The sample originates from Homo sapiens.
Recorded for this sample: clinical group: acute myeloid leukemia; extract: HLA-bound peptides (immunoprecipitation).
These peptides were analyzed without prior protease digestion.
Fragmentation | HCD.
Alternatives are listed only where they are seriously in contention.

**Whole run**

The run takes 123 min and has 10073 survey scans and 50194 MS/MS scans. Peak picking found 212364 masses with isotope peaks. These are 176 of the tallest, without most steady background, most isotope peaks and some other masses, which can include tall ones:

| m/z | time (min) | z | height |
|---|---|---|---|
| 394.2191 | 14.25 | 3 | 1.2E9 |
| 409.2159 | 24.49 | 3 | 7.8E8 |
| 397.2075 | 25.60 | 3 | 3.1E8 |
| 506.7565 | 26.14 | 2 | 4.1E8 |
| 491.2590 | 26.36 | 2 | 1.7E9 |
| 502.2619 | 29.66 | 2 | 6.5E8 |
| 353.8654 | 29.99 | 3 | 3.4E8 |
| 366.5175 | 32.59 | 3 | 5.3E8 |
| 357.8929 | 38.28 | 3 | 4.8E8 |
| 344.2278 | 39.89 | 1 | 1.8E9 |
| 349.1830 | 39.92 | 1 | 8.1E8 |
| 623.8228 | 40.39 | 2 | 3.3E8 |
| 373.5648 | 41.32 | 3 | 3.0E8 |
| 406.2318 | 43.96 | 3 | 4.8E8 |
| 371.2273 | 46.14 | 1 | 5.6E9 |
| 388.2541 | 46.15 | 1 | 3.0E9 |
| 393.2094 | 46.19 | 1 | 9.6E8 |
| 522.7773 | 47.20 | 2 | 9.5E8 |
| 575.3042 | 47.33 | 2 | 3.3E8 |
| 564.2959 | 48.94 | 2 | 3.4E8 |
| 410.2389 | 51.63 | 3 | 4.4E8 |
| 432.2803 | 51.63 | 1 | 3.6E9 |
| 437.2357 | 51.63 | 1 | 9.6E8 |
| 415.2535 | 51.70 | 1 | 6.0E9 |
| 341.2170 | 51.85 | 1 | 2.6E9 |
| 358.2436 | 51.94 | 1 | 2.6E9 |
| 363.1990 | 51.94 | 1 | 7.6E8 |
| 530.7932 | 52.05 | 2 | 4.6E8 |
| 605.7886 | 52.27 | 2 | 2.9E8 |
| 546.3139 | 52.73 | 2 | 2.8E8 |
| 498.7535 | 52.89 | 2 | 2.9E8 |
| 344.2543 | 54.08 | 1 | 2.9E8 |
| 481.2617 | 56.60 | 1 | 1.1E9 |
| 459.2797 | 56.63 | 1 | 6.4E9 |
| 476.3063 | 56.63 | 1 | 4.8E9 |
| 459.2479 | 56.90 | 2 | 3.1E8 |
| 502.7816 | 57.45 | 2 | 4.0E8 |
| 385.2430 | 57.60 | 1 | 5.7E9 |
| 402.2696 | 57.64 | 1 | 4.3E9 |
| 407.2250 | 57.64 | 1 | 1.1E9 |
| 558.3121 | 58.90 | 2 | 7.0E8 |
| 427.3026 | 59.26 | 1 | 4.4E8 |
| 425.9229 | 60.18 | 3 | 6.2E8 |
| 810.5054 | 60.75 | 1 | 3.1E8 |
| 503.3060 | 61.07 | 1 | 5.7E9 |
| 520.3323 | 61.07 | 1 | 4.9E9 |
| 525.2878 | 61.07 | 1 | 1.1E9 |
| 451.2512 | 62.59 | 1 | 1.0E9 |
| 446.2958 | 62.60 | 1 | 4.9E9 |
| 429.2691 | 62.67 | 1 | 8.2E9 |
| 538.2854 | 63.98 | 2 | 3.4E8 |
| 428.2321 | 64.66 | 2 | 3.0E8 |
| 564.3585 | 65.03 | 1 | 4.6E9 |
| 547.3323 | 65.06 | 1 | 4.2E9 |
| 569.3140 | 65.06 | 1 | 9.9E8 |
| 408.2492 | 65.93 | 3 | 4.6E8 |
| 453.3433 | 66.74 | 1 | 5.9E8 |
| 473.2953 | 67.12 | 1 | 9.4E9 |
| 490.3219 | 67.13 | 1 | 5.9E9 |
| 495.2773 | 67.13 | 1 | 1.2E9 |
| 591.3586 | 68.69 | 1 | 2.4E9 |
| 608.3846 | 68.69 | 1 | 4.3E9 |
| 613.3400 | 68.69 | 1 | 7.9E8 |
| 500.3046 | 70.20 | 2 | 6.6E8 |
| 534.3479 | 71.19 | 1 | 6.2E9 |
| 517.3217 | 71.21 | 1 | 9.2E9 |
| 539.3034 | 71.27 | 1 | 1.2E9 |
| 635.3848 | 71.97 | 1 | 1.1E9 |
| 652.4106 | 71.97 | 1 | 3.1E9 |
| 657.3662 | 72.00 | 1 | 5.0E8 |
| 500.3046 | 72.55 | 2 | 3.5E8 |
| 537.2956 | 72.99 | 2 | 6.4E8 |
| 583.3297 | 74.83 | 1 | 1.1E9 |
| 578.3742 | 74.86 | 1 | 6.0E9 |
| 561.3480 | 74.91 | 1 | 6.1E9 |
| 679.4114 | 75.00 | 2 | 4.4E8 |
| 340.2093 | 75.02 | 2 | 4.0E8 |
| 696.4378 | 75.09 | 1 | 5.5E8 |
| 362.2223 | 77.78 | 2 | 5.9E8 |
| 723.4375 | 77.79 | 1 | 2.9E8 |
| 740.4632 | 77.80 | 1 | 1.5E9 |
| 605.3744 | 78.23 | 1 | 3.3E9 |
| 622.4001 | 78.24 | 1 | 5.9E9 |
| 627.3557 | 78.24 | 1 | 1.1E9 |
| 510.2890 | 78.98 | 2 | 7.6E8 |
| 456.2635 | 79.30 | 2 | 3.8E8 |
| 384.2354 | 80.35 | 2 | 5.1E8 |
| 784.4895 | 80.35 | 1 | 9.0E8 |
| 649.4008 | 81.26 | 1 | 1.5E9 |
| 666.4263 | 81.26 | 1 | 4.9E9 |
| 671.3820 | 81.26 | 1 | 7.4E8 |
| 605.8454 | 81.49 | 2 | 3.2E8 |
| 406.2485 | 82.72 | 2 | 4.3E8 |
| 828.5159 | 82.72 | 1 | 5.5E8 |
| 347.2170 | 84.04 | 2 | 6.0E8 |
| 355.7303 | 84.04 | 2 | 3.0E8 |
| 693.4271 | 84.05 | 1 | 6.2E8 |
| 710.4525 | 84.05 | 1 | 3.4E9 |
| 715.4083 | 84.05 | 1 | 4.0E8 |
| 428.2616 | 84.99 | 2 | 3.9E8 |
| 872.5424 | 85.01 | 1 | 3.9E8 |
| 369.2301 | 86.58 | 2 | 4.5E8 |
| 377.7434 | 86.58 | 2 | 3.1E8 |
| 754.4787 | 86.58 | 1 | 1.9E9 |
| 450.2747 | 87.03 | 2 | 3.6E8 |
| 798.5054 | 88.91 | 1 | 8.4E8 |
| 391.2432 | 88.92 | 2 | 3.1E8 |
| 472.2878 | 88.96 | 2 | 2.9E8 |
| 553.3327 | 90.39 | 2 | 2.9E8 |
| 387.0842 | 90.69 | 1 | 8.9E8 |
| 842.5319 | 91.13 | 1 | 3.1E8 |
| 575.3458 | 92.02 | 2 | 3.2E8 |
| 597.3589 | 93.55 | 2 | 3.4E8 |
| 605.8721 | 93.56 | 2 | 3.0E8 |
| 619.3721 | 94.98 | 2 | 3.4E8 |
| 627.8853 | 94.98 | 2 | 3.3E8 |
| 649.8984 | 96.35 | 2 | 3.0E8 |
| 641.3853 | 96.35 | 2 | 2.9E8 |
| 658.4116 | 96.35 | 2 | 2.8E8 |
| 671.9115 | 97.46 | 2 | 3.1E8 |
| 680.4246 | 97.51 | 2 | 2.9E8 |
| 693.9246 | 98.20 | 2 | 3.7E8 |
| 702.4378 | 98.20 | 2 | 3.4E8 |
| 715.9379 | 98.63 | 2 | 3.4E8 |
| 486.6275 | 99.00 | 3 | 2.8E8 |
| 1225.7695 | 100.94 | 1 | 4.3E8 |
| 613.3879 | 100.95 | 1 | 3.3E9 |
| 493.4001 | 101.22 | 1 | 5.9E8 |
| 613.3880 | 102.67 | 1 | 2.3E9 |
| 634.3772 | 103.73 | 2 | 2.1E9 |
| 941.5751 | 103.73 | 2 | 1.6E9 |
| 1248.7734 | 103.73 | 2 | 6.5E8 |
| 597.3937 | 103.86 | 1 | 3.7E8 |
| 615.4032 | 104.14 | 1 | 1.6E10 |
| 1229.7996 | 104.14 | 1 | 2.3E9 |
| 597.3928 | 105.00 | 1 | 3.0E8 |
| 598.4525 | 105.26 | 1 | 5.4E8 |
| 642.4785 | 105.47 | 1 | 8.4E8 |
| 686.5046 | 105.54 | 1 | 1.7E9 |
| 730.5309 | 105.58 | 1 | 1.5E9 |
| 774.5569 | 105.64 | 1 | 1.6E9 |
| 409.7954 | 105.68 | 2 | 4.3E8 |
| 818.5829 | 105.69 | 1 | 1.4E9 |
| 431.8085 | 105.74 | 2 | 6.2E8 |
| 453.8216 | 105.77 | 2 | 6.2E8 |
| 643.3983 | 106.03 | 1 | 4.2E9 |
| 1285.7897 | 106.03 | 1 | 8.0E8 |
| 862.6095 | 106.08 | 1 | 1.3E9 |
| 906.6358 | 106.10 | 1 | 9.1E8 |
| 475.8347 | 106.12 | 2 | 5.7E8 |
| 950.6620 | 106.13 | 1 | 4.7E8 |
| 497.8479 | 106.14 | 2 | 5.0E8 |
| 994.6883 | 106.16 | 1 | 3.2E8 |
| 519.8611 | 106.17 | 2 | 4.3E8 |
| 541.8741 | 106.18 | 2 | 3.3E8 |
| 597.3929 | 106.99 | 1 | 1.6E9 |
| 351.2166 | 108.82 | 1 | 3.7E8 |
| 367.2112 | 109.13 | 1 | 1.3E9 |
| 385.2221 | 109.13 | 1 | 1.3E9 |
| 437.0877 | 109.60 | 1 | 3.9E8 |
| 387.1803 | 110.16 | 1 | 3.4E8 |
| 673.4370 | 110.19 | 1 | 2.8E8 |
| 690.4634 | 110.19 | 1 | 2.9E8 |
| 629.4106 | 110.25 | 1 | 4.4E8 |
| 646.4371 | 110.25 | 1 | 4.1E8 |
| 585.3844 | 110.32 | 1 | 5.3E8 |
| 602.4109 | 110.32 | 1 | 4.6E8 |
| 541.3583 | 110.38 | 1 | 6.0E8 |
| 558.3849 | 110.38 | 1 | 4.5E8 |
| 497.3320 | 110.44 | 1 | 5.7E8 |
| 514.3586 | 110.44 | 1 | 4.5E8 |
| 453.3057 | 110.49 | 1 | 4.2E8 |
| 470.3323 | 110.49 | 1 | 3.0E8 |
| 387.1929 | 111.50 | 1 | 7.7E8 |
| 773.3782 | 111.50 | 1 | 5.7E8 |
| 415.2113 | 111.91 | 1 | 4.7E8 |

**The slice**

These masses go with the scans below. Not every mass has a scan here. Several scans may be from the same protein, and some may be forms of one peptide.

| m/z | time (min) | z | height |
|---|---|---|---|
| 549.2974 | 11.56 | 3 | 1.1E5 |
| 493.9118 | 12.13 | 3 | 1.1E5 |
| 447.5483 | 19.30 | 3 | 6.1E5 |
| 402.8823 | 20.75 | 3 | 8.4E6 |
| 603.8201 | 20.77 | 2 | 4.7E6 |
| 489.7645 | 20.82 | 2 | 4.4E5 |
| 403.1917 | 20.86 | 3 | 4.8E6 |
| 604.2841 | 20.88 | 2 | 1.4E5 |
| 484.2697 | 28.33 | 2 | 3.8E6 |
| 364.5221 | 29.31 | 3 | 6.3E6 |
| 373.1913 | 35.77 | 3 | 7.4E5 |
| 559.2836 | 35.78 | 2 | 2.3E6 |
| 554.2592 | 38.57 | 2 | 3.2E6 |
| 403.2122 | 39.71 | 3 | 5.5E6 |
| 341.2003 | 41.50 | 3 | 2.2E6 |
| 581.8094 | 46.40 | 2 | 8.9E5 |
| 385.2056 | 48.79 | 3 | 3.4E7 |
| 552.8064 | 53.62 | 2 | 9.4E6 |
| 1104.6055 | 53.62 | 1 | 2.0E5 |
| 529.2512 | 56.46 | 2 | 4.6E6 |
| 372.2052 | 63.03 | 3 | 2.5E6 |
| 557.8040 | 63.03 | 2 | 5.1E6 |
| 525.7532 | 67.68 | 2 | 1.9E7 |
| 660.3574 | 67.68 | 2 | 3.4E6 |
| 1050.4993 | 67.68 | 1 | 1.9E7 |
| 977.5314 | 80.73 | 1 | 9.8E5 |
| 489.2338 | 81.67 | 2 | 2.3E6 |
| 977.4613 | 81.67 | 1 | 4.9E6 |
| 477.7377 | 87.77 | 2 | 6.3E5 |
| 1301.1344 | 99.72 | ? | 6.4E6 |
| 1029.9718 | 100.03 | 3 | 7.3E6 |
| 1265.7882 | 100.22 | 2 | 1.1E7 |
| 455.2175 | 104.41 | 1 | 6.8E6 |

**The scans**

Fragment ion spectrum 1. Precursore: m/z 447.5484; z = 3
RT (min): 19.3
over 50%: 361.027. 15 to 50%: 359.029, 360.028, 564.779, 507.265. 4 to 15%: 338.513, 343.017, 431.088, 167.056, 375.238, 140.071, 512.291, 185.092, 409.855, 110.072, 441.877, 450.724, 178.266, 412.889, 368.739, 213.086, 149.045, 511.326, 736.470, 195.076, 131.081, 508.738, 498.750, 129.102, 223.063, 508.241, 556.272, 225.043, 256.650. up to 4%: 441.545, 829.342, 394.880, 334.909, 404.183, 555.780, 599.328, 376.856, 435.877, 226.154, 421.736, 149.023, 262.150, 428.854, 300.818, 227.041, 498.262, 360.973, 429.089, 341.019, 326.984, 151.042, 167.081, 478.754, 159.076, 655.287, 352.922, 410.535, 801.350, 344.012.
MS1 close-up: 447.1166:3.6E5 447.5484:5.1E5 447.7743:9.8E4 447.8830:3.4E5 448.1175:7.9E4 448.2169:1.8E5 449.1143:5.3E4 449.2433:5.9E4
Interpreted peaks: 375.238 (y3), 512.291 (y4), 256.650 (y4++), 599.328 (y5), 421.736 (y7++), 478.754 (y8++), 507.265 (y9++), 338.513 (y9+++), 564.779 (y10++), 376.856 (y10+++), 410.535 (y11+++), 213.086 (b2), 655.287 (b6), 829.342 (b8), 498.262 (y9-H2O++), 498.750 (y9-NH3++), 555.780 (y10-H2O++), 556.272 (y10-NH3++), 195.076 (b2-H2O), 185.092 (a2), 801.350 (a8), 441.545 (prec-H2O+++), 441.877 (prec-NH3+++), 110.072 (imm(H))
Putative peptide: (-17.03)-QTDGNRSSHSRL, probability 99%

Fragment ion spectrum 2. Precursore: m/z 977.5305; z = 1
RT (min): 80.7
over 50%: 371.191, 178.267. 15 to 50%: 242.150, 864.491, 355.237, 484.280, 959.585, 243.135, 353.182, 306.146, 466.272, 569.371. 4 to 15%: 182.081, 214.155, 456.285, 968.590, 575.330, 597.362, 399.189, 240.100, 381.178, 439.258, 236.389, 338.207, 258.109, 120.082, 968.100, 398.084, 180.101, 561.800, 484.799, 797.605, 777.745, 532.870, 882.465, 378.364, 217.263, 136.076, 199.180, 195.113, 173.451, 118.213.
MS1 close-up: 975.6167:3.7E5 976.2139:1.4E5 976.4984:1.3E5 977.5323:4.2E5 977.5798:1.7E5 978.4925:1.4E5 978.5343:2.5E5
Interpreted peaks: 182.081 (y1), 381.178 (y3), 243.135 (b2), 371.191 (b3), 484.280 (b4), 597.362 (b5), 466.272 (b4-H2O), 456.285 (a4), 569.371 (a5), 355.237 (internal QLL), 136.076 (imm(Y))
Putative peptide: LEQLLQAY, probability 95%

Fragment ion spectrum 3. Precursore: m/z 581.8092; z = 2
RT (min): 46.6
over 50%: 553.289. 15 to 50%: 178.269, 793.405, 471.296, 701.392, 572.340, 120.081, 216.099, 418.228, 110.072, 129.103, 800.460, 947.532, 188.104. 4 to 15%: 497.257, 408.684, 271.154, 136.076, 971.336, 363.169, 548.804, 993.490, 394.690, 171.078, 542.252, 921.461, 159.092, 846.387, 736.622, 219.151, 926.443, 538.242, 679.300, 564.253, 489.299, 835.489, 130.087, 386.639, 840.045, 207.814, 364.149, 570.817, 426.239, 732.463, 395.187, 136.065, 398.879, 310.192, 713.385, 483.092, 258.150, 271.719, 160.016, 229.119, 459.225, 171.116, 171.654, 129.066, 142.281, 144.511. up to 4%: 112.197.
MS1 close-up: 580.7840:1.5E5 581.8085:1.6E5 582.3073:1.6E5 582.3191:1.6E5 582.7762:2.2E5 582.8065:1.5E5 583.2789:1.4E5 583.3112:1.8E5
Interpreted peaks: 471.296 (y4), 572.340 (y5), 701.392 (y6), 800.460 (y7), 947.532 (y8), 216.099 (b2), 363.169 (b3), 129.103 (y1-H2O), 130.087 (y1-NH3), 258.150 (y2-NH3), 188.104 (a2), 426.239 (internal TPVQ), 120.081 (imm(F))
Putative peptide: NTFVETPVQK, probability 99%

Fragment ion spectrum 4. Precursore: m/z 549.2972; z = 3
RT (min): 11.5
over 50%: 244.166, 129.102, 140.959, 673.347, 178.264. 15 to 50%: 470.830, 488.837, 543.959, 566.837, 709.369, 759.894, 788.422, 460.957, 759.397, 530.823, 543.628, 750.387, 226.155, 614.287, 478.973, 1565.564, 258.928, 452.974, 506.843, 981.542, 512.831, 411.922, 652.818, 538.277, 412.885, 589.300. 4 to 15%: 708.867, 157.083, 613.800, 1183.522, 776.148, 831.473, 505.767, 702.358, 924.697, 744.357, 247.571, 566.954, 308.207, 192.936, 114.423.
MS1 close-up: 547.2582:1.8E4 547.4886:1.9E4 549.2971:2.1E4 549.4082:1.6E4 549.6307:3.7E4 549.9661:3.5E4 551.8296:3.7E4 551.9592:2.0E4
Interpreted peaks: 244.166 (y2), 788.422 (y7), 589.300 (y11++), 673.347 (y13++), 708.867 (y14++), 759.397 (y15++), 750.387 (b15++), 129.102 (y1-H2O), 226.155 (y2-H2O), 543.628 (prec-NH3+++), 759.894 (y15++ isotope)
Putative peptide: KTAPASSSKSQTEVPK, probability 90%

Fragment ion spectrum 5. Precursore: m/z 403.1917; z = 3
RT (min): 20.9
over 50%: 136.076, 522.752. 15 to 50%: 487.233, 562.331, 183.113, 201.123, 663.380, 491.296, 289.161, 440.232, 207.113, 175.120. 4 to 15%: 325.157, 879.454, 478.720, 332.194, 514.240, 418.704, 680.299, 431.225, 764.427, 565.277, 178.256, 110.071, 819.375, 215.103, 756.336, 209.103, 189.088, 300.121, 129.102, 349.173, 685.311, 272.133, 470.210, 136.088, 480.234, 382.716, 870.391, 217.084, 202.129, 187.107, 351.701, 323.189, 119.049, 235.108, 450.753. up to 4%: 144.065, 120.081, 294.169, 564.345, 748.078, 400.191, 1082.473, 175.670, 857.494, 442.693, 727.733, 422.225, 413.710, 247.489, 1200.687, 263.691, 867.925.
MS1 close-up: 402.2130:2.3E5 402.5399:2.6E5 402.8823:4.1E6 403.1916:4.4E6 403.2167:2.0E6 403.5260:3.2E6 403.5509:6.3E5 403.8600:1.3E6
Interpreted peaks: 175.120 (y1), 289.161 (y2), 565.277 (y4), 680.299 (y5), 418.704 (y6++), 487.233 (y7++), 325.157 (y7+++), 522.752 (y8++), 235.108 (b2), 272.133 (y2-NH3), 400.191 (y3-H2O), 819.375 (y6-NH3), 478.720 (y7-NH3++), 514.240 (y8-NH3++), 207.113 (a2), 209.103 (internal AH), 294.169 (internal HR), 480.234 (internal AHRD), 110.071 (imm(H)), 120.081 (imm(F)), 136.076 (imm(Y))
Putative peptide: YAHRDFENR, probability 99%
Probable second peptide in the scan: EVVDTTASTKR (3+, m/z 402.88): 491.296 (y4), 562.331 (y5), 663.380 (y6), 764.427 (y7), 879.454 (y8)

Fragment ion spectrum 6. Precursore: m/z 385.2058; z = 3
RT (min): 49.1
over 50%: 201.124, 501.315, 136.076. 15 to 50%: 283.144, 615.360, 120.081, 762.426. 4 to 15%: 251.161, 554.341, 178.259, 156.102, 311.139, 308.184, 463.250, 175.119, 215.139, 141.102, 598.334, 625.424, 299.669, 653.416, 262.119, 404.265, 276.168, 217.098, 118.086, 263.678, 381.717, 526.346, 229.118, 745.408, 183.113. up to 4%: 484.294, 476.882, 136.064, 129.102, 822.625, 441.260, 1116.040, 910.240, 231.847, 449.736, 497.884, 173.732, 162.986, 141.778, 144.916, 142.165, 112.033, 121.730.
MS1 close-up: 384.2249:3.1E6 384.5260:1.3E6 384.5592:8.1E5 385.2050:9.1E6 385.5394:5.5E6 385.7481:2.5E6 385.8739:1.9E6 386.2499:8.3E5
Interpreted peaks: 175.119 (y1), 276.168 (y2), 404.265 (y3), 501.315 (y4), 251.161 (y4++), 615.360 (y5), 308.184 (y5++), 762.426 (y6), 381.717 (y6++), 463.250 (y7++), 229.118 (b2), 484.294 (y4-NH3), 598.334 (y5-NH3), 299.669 (y5-NH3++), 745.408 (y6-NH3), 201.124 (a2), 262.119 (internal FN), 283.144 (internal YF-CO), 311.139 (internal YF), 120.081 (imm(F)), 136.076 (imm(Y))
Putative peptide: DIYFNPKTR, probability 99%

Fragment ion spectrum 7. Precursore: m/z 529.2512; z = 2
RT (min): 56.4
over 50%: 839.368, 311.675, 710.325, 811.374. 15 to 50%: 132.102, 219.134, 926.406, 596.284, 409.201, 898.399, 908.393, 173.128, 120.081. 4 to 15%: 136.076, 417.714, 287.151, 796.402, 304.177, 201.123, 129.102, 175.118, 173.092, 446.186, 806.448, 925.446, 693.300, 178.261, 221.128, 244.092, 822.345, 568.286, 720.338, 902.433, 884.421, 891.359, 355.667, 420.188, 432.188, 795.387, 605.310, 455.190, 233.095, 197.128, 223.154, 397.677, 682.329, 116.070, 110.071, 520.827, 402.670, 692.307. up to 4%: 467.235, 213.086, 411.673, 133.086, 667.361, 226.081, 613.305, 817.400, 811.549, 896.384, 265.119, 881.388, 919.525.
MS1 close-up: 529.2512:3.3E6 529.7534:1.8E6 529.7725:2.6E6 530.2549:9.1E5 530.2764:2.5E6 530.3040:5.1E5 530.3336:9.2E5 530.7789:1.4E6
Interpreted peaks: 132.102 (y1), 219.134 (y2), 304.177 (b2), 596.284 (b4), 710.325 (b5), 355.667 (b5++), 839.368 (b6), 420.188 (b6++), 926.406 (b7), 201.123 (y2-H2O), 287.151 (b2-NH3), 693.300 (b5-NH3), 822.345 (b6-NH3), 411.673 (b6-NH3++), 908.393 (b7-H2O), 455.190 (b7-NH3++), 568.286 (a4), 682.329 (a5), 811.374 (a6), 226.081 (internal EN-H2O), 244.092 (internal EN), 120.081 (imm(F)), 136.076 (imm(Y))
Putative peptide: FRYENESL, probability 95%

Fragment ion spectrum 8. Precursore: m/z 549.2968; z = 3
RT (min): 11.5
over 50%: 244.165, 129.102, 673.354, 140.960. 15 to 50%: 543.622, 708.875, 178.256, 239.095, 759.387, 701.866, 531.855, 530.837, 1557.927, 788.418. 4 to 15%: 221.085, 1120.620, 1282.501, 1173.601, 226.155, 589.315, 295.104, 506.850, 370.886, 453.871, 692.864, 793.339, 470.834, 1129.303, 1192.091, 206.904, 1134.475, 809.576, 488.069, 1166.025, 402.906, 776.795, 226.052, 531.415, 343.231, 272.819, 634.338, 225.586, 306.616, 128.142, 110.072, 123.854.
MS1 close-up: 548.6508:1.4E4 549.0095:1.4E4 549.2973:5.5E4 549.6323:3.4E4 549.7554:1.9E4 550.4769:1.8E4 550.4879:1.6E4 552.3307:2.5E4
Same precursor as scan 4 and at about the same time. The peaks in common include scan 4's y2, y7, y13++, y14++ and y15++.
Interpreted peaks: 244.165 (y2), 343.231 (y3), 788.418 (y7), 589.315 (y11++), 673.354 (y13++), 708.875 (y14++), 759.387 (y15++), 701.866 (b14++), 129.102 (y1-H2O), 226.155 (y2-H2O), 692.864 (b14-H2O++), 543.622 (prec-NH3+++)
Putative peptide: KTAPASSSKSQTEVPK, probability 90%

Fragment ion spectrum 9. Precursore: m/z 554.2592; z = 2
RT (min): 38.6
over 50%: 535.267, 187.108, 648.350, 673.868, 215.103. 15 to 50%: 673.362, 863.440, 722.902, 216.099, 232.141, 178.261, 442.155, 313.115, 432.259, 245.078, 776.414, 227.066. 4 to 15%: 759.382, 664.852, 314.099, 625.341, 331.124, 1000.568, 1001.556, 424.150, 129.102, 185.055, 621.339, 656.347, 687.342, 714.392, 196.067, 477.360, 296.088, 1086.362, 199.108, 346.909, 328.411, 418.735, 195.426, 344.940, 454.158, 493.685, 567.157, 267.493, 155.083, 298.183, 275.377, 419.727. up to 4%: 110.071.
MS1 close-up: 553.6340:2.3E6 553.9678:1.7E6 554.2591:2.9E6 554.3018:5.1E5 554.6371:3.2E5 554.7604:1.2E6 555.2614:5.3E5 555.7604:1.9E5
Interpreted peaks: 232.141 (y2), 432.259 (y4), 535.267 (y5), 648.350 (y6), 776.414 (y7), 863.440 (y8), 245.078 (b2), 759.382 (y7-NH3), 227.066 (b2-H2O), 314.099 (b3-H2O), 442.155 (b4-H2O), 313.115 (internal DSQ-H2O), 331.124 (internal DSQ)
Putative peptide: EDSQICTVGR, probability 99%

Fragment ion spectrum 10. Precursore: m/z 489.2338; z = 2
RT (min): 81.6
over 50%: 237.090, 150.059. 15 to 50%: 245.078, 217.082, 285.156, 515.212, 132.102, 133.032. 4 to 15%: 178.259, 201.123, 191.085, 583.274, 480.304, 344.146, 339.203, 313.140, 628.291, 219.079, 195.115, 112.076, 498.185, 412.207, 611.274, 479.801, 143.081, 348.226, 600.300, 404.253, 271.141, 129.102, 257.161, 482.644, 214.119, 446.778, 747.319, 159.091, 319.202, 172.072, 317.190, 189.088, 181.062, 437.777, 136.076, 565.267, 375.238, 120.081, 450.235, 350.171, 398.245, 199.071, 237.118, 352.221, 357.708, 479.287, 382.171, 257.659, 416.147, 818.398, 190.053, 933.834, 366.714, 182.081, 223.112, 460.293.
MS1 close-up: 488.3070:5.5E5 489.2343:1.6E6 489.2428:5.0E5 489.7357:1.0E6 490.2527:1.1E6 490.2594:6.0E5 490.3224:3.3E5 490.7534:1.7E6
Interpreted peaks: 150.059 (y1), 237.090 (y2), 350.171 (y3), 245.078 (b2), 344.146 (b3), 515.212 (b5), 628.291 (b6), 219.079 (y2-H2O), 498.185 (b5-NH3), 611.274 (b6-NH3), 217.082 (a2), 600.300 (a6), 172.072 (internal NG), 201.123 (internal IS), 214.119 (internal VN), 271.141 (internal VNG), 285.156 (internal NGL)
Putative peptide: DEVNGLISM, probability 99%

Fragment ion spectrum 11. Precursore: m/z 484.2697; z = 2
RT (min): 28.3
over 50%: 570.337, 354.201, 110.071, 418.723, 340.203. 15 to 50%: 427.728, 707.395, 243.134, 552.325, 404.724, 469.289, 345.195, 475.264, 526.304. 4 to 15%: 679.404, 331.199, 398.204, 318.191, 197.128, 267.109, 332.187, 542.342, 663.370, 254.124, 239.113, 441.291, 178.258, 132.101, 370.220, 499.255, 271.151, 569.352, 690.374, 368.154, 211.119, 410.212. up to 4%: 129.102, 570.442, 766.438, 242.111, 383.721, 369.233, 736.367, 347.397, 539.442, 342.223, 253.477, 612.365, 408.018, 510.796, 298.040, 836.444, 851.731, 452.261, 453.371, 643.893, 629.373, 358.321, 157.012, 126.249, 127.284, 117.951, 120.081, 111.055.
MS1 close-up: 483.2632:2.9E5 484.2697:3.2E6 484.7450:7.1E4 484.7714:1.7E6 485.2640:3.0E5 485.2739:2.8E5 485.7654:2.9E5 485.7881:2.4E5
Interpreted peaks: 132.101 (y1), 398.204 (y3), 499.255 (y4), 271.151 (b2), 370.220 (b3), 469.289 (b4), 570.337 (b5), 707.395 (b6), 354.201 (b6++), 836.444 (b7), 418.723 (b7++), 243.134 (y2-H2O), 254.124 (b2-NH3), 452.261 (b4-NH3), 552.325 (b5-H2O), 690.374 (b6-NH3), 345.195 (b6-H2O++), 410.212 (b7-NH3++), 342.223 (a3), 441.291 (a4), 542.342 (a5), 679.404 (a6), 475.264 (prec-H2O++), 211.119 (internal TH-CO), 239.113 (internal TH), 267.109 (internal HE), 368.154 (internal THE), 110.071 (imm(H))
Putative peptide: NRVVTHEL, probability 99%

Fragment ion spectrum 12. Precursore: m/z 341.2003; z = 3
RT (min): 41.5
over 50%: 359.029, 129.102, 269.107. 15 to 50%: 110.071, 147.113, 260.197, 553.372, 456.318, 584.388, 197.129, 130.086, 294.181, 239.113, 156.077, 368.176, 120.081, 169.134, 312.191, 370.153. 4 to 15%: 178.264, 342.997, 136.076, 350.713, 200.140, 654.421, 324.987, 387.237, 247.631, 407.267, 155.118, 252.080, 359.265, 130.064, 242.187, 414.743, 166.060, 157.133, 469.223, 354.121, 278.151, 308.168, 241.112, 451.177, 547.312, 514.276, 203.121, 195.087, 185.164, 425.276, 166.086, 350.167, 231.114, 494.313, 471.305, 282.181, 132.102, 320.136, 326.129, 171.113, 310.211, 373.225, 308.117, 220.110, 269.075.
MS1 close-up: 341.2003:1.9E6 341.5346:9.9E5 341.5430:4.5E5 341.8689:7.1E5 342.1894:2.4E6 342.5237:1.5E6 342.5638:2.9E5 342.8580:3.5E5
Interpreted peaks: 147.113 (y1), 260.197 (y2), 359.265 (y3), 456.318 (y4), 553.372 (y5), 654.421 (y6), 231.114 (b2), 368.176 (b3), 469.223 (b4), 129.102 (y1-H2O), 130.086 (y1-NH3), 242.187 (y2-H2O), 387.237 (y7-H2O++), 350.167 (b3-H2O), 203.121 (a2), 294.181 (internal PPV), 310.211 (internal PVL), 370.153 (internal MHT), 407.267 (internal PPVL), 110.071 (imm(H))
Putative peptide: VMHTPPVLK, probability 99%

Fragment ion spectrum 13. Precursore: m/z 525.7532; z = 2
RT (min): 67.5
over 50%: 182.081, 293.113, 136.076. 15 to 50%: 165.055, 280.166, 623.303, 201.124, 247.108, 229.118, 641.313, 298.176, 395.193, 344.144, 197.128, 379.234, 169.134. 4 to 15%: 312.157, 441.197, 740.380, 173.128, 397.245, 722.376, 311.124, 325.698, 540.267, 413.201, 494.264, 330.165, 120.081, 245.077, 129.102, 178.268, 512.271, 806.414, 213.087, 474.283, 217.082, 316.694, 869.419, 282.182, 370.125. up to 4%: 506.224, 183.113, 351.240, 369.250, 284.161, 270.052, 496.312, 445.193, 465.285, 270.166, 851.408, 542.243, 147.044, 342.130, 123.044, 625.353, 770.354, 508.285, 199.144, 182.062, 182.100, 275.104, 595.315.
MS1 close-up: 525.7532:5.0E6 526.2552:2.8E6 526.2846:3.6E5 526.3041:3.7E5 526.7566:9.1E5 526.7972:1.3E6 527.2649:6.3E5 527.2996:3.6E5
Interpreted peaks: 182.081 (y1), 311.124 (y2), 229.118 (b2), 344.144 (b3), 441.197 (b4), 540.267 (b5), 641.313 (b6), 740.380 (b7), 869.419 (b8), 293.113 (y2-H2O), 623.303 (b6-H2O), 722.376 (b7-H2O), 851.408 (b8-H2O), 201.124 (a2), 413.201 (a4), 512.271 (a5), 169.134 (internal PV-CO), 197.128 (internal PV), 213.087 (internal DP), 217.082 (internal ED-CO), 245.077 (internal ED), 280.166 (internal PVT-H2O), 298.176 (internal PVT), 312.157 (internal DPV), 330.165 (internal TVE), 342.130 (internal EDP), 397.245 (internal PVTV), 136.076 (imm(Y))
Putative peptide: VEDPVTVEY, probability 99%

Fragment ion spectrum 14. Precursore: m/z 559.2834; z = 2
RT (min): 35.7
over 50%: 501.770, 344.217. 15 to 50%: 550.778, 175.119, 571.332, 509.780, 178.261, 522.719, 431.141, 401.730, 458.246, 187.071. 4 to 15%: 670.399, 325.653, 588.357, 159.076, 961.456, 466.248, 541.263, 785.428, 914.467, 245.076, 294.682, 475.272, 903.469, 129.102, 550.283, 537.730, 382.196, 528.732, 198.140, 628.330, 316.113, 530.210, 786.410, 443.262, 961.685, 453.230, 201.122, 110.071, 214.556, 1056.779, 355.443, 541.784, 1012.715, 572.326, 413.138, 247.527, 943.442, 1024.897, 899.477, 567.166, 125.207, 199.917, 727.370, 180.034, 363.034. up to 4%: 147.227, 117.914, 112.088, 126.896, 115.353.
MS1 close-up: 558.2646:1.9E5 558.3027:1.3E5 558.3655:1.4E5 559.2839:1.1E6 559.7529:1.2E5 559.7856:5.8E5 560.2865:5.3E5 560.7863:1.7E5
Interpreted peaks: 175.119 (y1), 475.272 (y4), 588.357 (y5), 294.682 (y5++), 344.217 (y6++), 401.730 (y7++), 466.248 (y8++), 501.770 (y9++), 187.071 (b2), 316.113 (b3), 431.141 (b4), 530.210 (b5), 943.442 (b9), 458.246 (y4-NH3), 571.332 (y5-NH3), 670.399 (y6-NH3), 785.428 (y7-NH3), 914.467 (y8-NH3), 159.076 (a2), 550.283 (prec-H2O++), 550.778 (prec-NH3++), 245.076 (internal ED), 112.088 (imm(R-NH3))
Putative peptide: DAEDVIGSRR, probability 99%

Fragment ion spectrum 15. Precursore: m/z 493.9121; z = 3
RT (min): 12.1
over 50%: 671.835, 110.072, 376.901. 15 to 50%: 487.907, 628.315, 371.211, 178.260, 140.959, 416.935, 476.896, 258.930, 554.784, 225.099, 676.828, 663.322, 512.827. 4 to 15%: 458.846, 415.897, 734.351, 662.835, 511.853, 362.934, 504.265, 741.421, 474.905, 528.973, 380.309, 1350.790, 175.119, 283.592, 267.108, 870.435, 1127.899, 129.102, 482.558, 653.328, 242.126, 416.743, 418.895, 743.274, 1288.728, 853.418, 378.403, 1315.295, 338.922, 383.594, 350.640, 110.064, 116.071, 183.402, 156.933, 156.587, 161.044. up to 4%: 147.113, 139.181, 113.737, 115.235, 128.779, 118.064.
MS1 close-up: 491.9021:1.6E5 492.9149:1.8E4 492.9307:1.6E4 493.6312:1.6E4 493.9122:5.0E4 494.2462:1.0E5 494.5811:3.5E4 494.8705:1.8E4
Interpreted peaks: 175.119 (y1), 741.421 (y6), 371.211 (y6++), 504.265 (y8++), 554.784 (y9++), 628.315 (y10++), 671.835 (y11++), 225.099 (b2), 662.835 (y11-H2O++), 663.322 (y11-NH3++), 487.907 (prec-H2O+++), 267.108 (internal HE), 110.072 (imm(H))
Putative peptide: HSFTHEAPNQRR, probability 99%

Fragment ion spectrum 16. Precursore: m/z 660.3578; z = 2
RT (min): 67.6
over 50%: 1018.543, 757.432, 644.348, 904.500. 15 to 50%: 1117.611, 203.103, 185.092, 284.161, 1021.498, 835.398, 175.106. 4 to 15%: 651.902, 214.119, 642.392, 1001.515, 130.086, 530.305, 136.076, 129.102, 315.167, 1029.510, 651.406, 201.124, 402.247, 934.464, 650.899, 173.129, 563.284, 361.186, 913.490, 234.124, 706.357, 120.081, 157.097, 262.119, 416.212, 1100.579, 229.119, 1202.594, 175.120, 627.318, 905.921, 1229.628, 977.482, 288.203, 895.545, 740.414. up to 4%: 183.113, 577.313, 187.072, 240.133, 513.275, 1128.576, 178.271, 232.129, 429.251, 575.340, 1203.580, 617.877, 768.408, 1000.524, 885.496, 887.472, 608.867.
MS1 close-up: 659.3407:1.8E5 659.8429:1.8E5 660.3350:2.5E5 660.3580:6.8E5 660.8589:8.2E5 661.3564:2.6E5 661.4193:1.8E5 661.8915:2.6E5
Interpreted peaks: 175.120 (y1), 288.203 (y2), 402.247 (y3), 530.305 (y4), 644.348 (y5), 757.432 (y6), 904.500 (y7), 1018.543 (y8), 1117.611 (y9), 203.103 (b2), 416.212 (b4), 563.284 (b5), 513.275 (y4-NH3), 627.318 (y5-NH3), 887.472 (y7-NH3), 1001.515 (y8-NH3), 1100.579 (y9-NH3), 185.092 (b2-H2O), 284.161 (b3-H2O), 1128.576 (b10-NH3), 175.106 (a2), 173.129 (internal TV-CO), 183.113 (internal TV-H2O), 201.124 (internal TV), 214.119 (internal VN), 234.124 (internal NF-CO), 262.119 (internal NF), 315.167 (internal TVN), 361.186 (internal VNF), 120.081 (imm(F))
Putative peptide: TTVNFINQNLR, probability 99%

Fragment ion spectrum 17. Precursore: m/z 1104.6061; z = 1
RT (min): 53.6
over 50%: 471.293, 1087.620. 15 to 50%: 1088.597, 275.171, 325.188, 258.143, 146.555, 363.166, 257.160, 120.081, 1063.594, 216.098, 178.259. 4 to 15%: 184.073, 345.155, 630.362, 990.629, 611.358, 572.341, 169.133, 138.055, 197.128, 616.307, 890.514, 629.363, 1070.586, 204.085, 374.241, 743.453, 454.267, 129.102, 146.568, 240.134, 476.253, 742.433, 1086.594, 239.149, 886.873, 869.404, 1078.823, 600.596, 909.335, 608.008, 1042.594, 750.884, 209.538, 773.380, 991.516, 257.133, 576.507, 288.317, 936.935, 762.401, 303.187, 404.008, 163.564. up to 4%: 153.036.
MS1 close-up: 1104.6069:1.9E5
Interpreted peaks: 275.171 (y2), 374.241 (y3), 471.293 (y4), 572.341 (y5), 629.363 (y6), 216.098 (b2), 363.166 (b3), 476.253 (b4), 129.102 (y1-H2O), 257.160 (y2-H2O), 611.358 (y6-H2O), 616.307 (b6-H2O), 1086.594 (prec-H2O), 325.188 (internal PVQ), 120.081 (imm(F))
Putative peptide: NTFLGTPVQK, probability 99%

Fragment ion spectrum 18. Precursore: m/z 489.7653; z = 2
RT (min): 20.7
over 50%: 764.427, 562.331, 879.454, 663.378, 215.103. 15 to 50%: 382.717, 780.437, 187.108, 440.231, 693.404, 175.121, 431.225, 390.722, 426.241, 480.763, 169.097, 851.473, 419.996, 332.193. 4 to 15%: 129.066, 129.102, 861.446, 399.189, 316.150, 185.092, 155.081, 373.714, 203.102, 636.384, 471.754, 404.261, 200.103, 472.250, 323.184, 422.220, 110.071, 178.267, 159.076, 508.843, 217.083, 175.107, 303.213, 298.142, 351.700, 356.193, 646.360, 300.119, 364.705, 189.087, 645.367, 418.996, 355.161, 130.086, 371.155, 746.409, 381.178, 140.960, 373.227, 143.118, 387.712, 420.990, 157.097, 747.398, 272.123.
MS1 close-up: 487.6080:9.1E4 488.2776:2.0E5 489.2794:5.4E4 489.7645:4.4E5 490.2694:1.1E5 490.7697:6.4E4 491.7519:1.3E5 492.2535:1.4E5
Interpreted peaks: 175.121 (y1), 303.213 (y2), 404.261 (y3), 562.331 (y5), 663.378 (y6), 332.193 (y6++), 764.427 (y7), 382.717 (y7++), 879.454 (y8), 440.231 (y8++), 215.103 (b2), 316.150 (b3), 645.367 (y6-H2O), 323.184 (y6-H2O++), 746.409 (y7-H2O), 747.398 (y7-NH3), 373.714 (y7-H2O++), 861.446 (y8-H2O), 431.225 (y8-H2O++), 298.142 (b3-H2O), 399.189 (b4-H2O), 187.108 (a2), 480.763 (prec-H2O++), 159.076 (internal AS), 175.107 (internal TT-CO), 185.092 (internal TT-H2O), 189.087 (internal ST), 203.102 (internal TT), 217.083 (internal DT)
Putative peptide: VDTTASTKR, probability 99%

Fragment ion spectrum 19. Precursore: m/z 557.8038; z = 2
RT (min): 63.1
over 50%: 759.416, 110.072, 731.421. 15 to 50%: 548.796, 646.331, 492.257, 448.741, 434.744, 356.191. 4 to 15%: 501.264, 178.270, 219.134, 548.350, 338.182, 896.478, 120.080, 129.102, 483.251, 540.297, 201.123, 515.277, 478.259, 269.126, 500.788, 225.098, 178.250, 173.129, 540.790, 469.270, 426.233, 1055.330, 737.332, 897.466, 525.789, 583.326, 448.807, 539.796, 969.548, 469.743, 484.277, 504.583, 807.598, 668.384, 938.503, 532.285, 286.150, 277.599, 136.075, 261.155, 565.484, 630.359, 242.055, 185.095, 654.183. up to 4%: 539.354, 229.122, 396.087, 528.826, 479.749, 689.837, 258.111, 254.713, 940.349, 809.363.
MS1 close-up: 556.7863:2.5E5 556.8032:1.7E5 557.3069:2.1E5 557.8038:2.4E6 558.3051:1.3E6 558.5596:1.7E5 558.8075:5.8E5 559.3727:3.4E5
Interpreted peaks: 219.134 (y2), 356.191 (y3), 469.270 (y4), 583.326 (y5), 286.150 (b2), 532.285 (b4), 646.331 (b5), 759.416 (b6), 896.478 (b7), 448.741 (b7++), 492.257 (b8++), 201.123 (y2-H2O), 338.182 (y3-H2O), 484.277 (y8-H2O++), 269.126 (b2-NH3), 483.251 (b8-H2O++), 731.421 (a6), 548.796 (prec-H2O++), 225.098 (internal HS), 110.072 (imm(H)), 120.080 (imm(F))
Putative peptide: ERFVNLHSL, probability 99%

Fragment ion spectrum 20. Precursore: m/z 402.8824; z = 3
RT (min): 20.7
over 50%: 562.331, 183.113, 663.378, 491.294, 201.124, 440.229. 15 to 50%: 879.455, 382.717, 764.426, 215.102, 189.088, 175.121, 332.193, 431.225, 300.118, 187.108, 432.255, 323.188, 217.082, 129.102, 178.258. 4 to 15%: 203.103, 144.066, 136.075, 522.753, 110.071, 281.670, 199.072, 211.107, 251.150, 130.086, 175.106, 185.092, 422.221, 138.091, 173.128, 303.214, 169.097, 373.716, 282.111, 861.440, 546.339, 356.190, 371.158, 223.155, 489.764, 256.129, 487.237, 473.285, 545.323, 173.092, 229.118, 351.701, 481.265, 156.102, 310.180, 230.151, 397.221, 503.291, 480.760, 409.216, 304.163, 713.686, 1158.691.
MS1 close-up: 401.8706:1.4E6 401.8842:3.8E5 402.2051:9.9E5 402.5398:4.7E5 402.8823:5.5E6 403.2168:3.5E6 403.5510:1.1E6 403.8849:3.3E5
Relative to scan 18, the neutral mass is about 228.11 Da heavier. Shared peaks include scan 18's y2, y5, y6, y6++, y7, y7++, y8 and y8++.
Interpreted peaks: 175.121 (y1), 303.214 (y2), 491.294 (y4), 562.331 (y5), 281.670 (y5++), 663.378 (y6), 332.193 (y6++), 764.426 (y7), 382.717 (y7++), 879.455 (y8), 440.229 (y8++), 489.764 (y9++), 229.118 (b2), 473.285 (y4-H2O), 323.188 (y6-H2O++), 373.716 (y7-H2O++), 861.440 (y8-H2O), 431.225 (y8-H2O++), 480.760 (y9-H2O++), 211.107 (b2-H2O), 310.180 (b3-H2O), 201.124 (a2), 173.092 (internal TA), 175.106 (internal TT-CO), 185.092 (internal TT-H2O), 187.108 (internal VD-CO), 189.088 (internal ST), 199.072 (internal DT-H2O), 203.103 (internal TT), 215.102 (internal VD), 217.082 (internal DT), 230.151 (internal TK), 481.265 (y9-H2O++ isotope)
Putative peptide: EVVDTTASTKR, probability 99%

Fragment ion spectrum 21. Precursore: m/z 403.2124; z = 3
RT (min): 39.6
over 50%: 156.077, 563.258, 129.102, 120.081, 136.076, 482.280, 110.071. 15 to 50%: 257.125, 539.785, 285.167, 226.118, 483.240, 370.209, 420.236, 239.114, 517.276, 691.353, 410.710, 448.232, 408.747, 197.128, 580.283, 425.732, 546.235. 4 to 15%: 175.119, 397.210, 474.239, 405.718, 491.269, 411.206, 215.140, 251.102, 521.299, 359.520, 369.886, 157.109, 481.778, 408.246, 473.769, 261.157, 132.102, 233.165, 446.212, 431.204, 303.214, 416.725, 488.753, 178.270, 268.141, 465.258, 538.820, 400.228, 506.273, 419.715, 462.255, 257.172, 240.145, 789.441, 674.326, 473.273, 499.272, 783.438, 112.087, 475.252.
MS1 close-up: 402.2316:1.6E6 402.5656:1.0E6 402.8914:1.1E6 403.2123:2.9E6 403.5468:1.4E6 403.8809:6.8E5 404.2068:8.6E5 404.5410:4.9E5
Interpreted peaks: 156.077 (y1), 257.125 (y2), 370.209 (y3), 517.276 (y4), 285.167 (b2), 448.232 (b3), 563.258 (b4), 691.353 (b5), 419.715 (b6++), 239.114 (y2-H2O), 268.141 (b2-NH3), 431.204 (b3-NH3), 546.235 (b4-NH3), 674.326 (b5-NH3), 410.710 (b6-H2O++), 257.172 (a2), 420.236 (a3), 397.210 (prec-H2O+++), 197.128 (internal LT-H2O), 215.140 (internal LT), 110.071 (imm(H)), 112.087 (imm(R-NH3)), 120.081 (imm(F)), 136.076 (imm(Y))
Putative peptide: RQYDKFLTH, probability 99%

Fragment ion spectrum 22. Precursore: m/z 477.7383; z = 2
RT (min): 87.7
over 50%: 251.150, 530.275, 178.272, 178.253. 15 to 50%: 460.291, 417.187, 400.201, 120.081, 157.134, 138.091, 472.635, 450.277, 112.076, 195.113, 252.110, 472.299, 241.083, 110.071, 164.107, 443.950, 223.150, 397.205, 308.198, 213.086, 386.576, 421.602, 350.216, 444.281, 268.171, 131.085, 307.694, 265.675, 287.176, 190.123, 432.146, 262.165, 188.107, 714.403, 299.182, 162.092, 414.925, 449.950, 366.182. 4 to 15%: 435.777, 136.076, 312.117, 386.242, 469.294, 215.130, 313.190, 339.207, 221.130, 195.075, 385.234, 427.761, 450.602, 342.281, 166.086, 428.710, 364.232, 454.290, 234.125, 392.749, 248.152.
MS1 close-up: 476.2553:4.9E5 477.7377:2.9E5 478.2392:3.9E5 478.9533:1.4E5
Interpreted peaks: 166.086 (y1), 417.187 (y3), 530.275 (y4), 714.403 (y6), 241.083 (b2), 312.117 (b3), 213.086 (a2), 110.071 (imm(H)), 120.081 (imm(F))
Putative peptide: (-17.03)-QEAILHNF, probability 95%

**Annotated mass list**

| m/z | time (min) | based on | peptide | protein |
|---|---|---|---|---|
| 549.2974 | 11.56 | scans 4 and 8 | KTAPASSSKSQTEVPK | MKI67 |
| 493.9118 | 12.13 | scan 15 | HSFTHEAPNQRR | WDR6 |
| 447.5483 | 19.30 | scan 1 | (-17.03)-QTDGNRSSHSRL | BID |
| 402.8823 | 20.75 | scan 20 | EVVDTTASTKR | MKI67 |
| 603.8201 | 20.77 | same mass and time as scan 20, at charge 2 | EVVDTTASTKR | MKI67 |
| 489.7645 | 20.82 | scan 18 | VDTTASTKR | MKI67 |
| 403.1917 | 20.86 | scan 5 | YAHRDFENR | ATP23 |
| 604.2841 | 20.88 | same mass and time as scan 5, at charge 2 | YAHRDFENR | ATP23 |
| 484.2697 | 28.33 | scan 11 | NRVVTHEL | ATP23 |
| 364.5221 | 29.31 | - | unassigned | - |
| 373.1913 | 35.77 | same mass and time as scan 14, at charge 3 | DAEDVIGSRR | MKI67 |
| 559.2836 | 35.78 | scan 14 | DAEDVIGSRR | MKI67 |
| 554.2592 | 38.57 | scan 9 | EDSQICTVGR | EFTUD2 |
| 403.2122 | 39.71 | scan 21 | RQYDKFLTH | FBXO33 |
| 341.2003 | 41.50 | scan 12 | VMHTPPVLK | MKI67 |
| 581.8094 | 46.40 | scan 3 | NTFVETPVQK | MKI67 |
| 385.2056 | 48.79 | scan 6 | DIYFNPKTR | EFTUD2 |
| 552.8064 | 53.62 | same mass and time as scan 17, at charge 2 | NTFLGTPVQK | MKI67 |
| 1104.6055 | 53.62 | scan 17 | NTFLGTPVQK | MKI67 |
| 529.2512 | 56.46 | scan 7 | FRYENESL | MKI67 |
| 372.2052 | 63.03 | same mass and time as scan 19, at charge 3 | ERFVNLHSL | FBXO33 |
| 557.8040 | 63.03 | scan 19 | ERFVNLHSL | FBXO33 |
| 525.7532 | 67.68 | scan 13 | VEDPVTVEY | PSMA7 (or a close relative) |
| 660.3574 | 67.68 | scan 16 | TTVNFINQNLR | BID |
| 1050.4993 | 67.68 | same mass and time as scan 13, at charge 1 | VEDPVTVEY | PSMA7 (or a close relative) |
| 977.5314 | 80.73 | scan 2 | LEQLLQAY | BID |
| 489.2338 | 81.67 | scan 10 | DEVNGLISM | EFTUD2 |
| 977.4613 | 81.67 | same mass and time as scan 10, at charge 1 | DEVNGLISM | EFTUD2 |
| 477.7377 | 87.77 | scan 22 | (-17.03)-QEAILHNF | MKI67 |
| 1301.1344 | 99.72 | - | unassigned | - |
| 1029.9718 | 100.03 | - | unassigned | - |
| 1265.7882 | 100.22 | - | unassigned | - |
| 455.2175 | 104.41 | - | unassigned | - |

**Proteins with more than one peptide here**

- Scans 1, 2 and 16: 3 peptides of BH3-interacting domain death agonist (BID, P55957). These scans cover residues 58-69, 131-138 and 173-183 of its 195 residues.
- Scans 3, 4, 7, 8, 12, 14, 17, 18, 20 and 22: 9 peptides of Proliferation marker protein Ki-67 (MKI67, P46013). These scans cover residues 56-63, 95-102, 540-548, 600-615, 1796-1805, 2401-2410, 2712-2722 and 2894-2903 of its 3256 residues.
- Scans 5 and 11: 2 peptides of Mitochondrial inner membrane protease ATP23 homolog (ATP23, Q9Y6H3). These scans cover residues 120-127 and 231-239 of its 246 residues.
- Scans 6, 9 and 10: 3 peptides of 116 kDa U5 small nuclear ribonucleoprotein component (EFTUD2, Q15029). These scans cover residues 283-291, 346-354 and 520-529 of its 972 residues.
- Scans 19 and 21: 2 peptides of F-box only protein 33 (FBXO33, Q7Z6M2). These scans cover residues 303-311 and 416-424 of its 555 residues.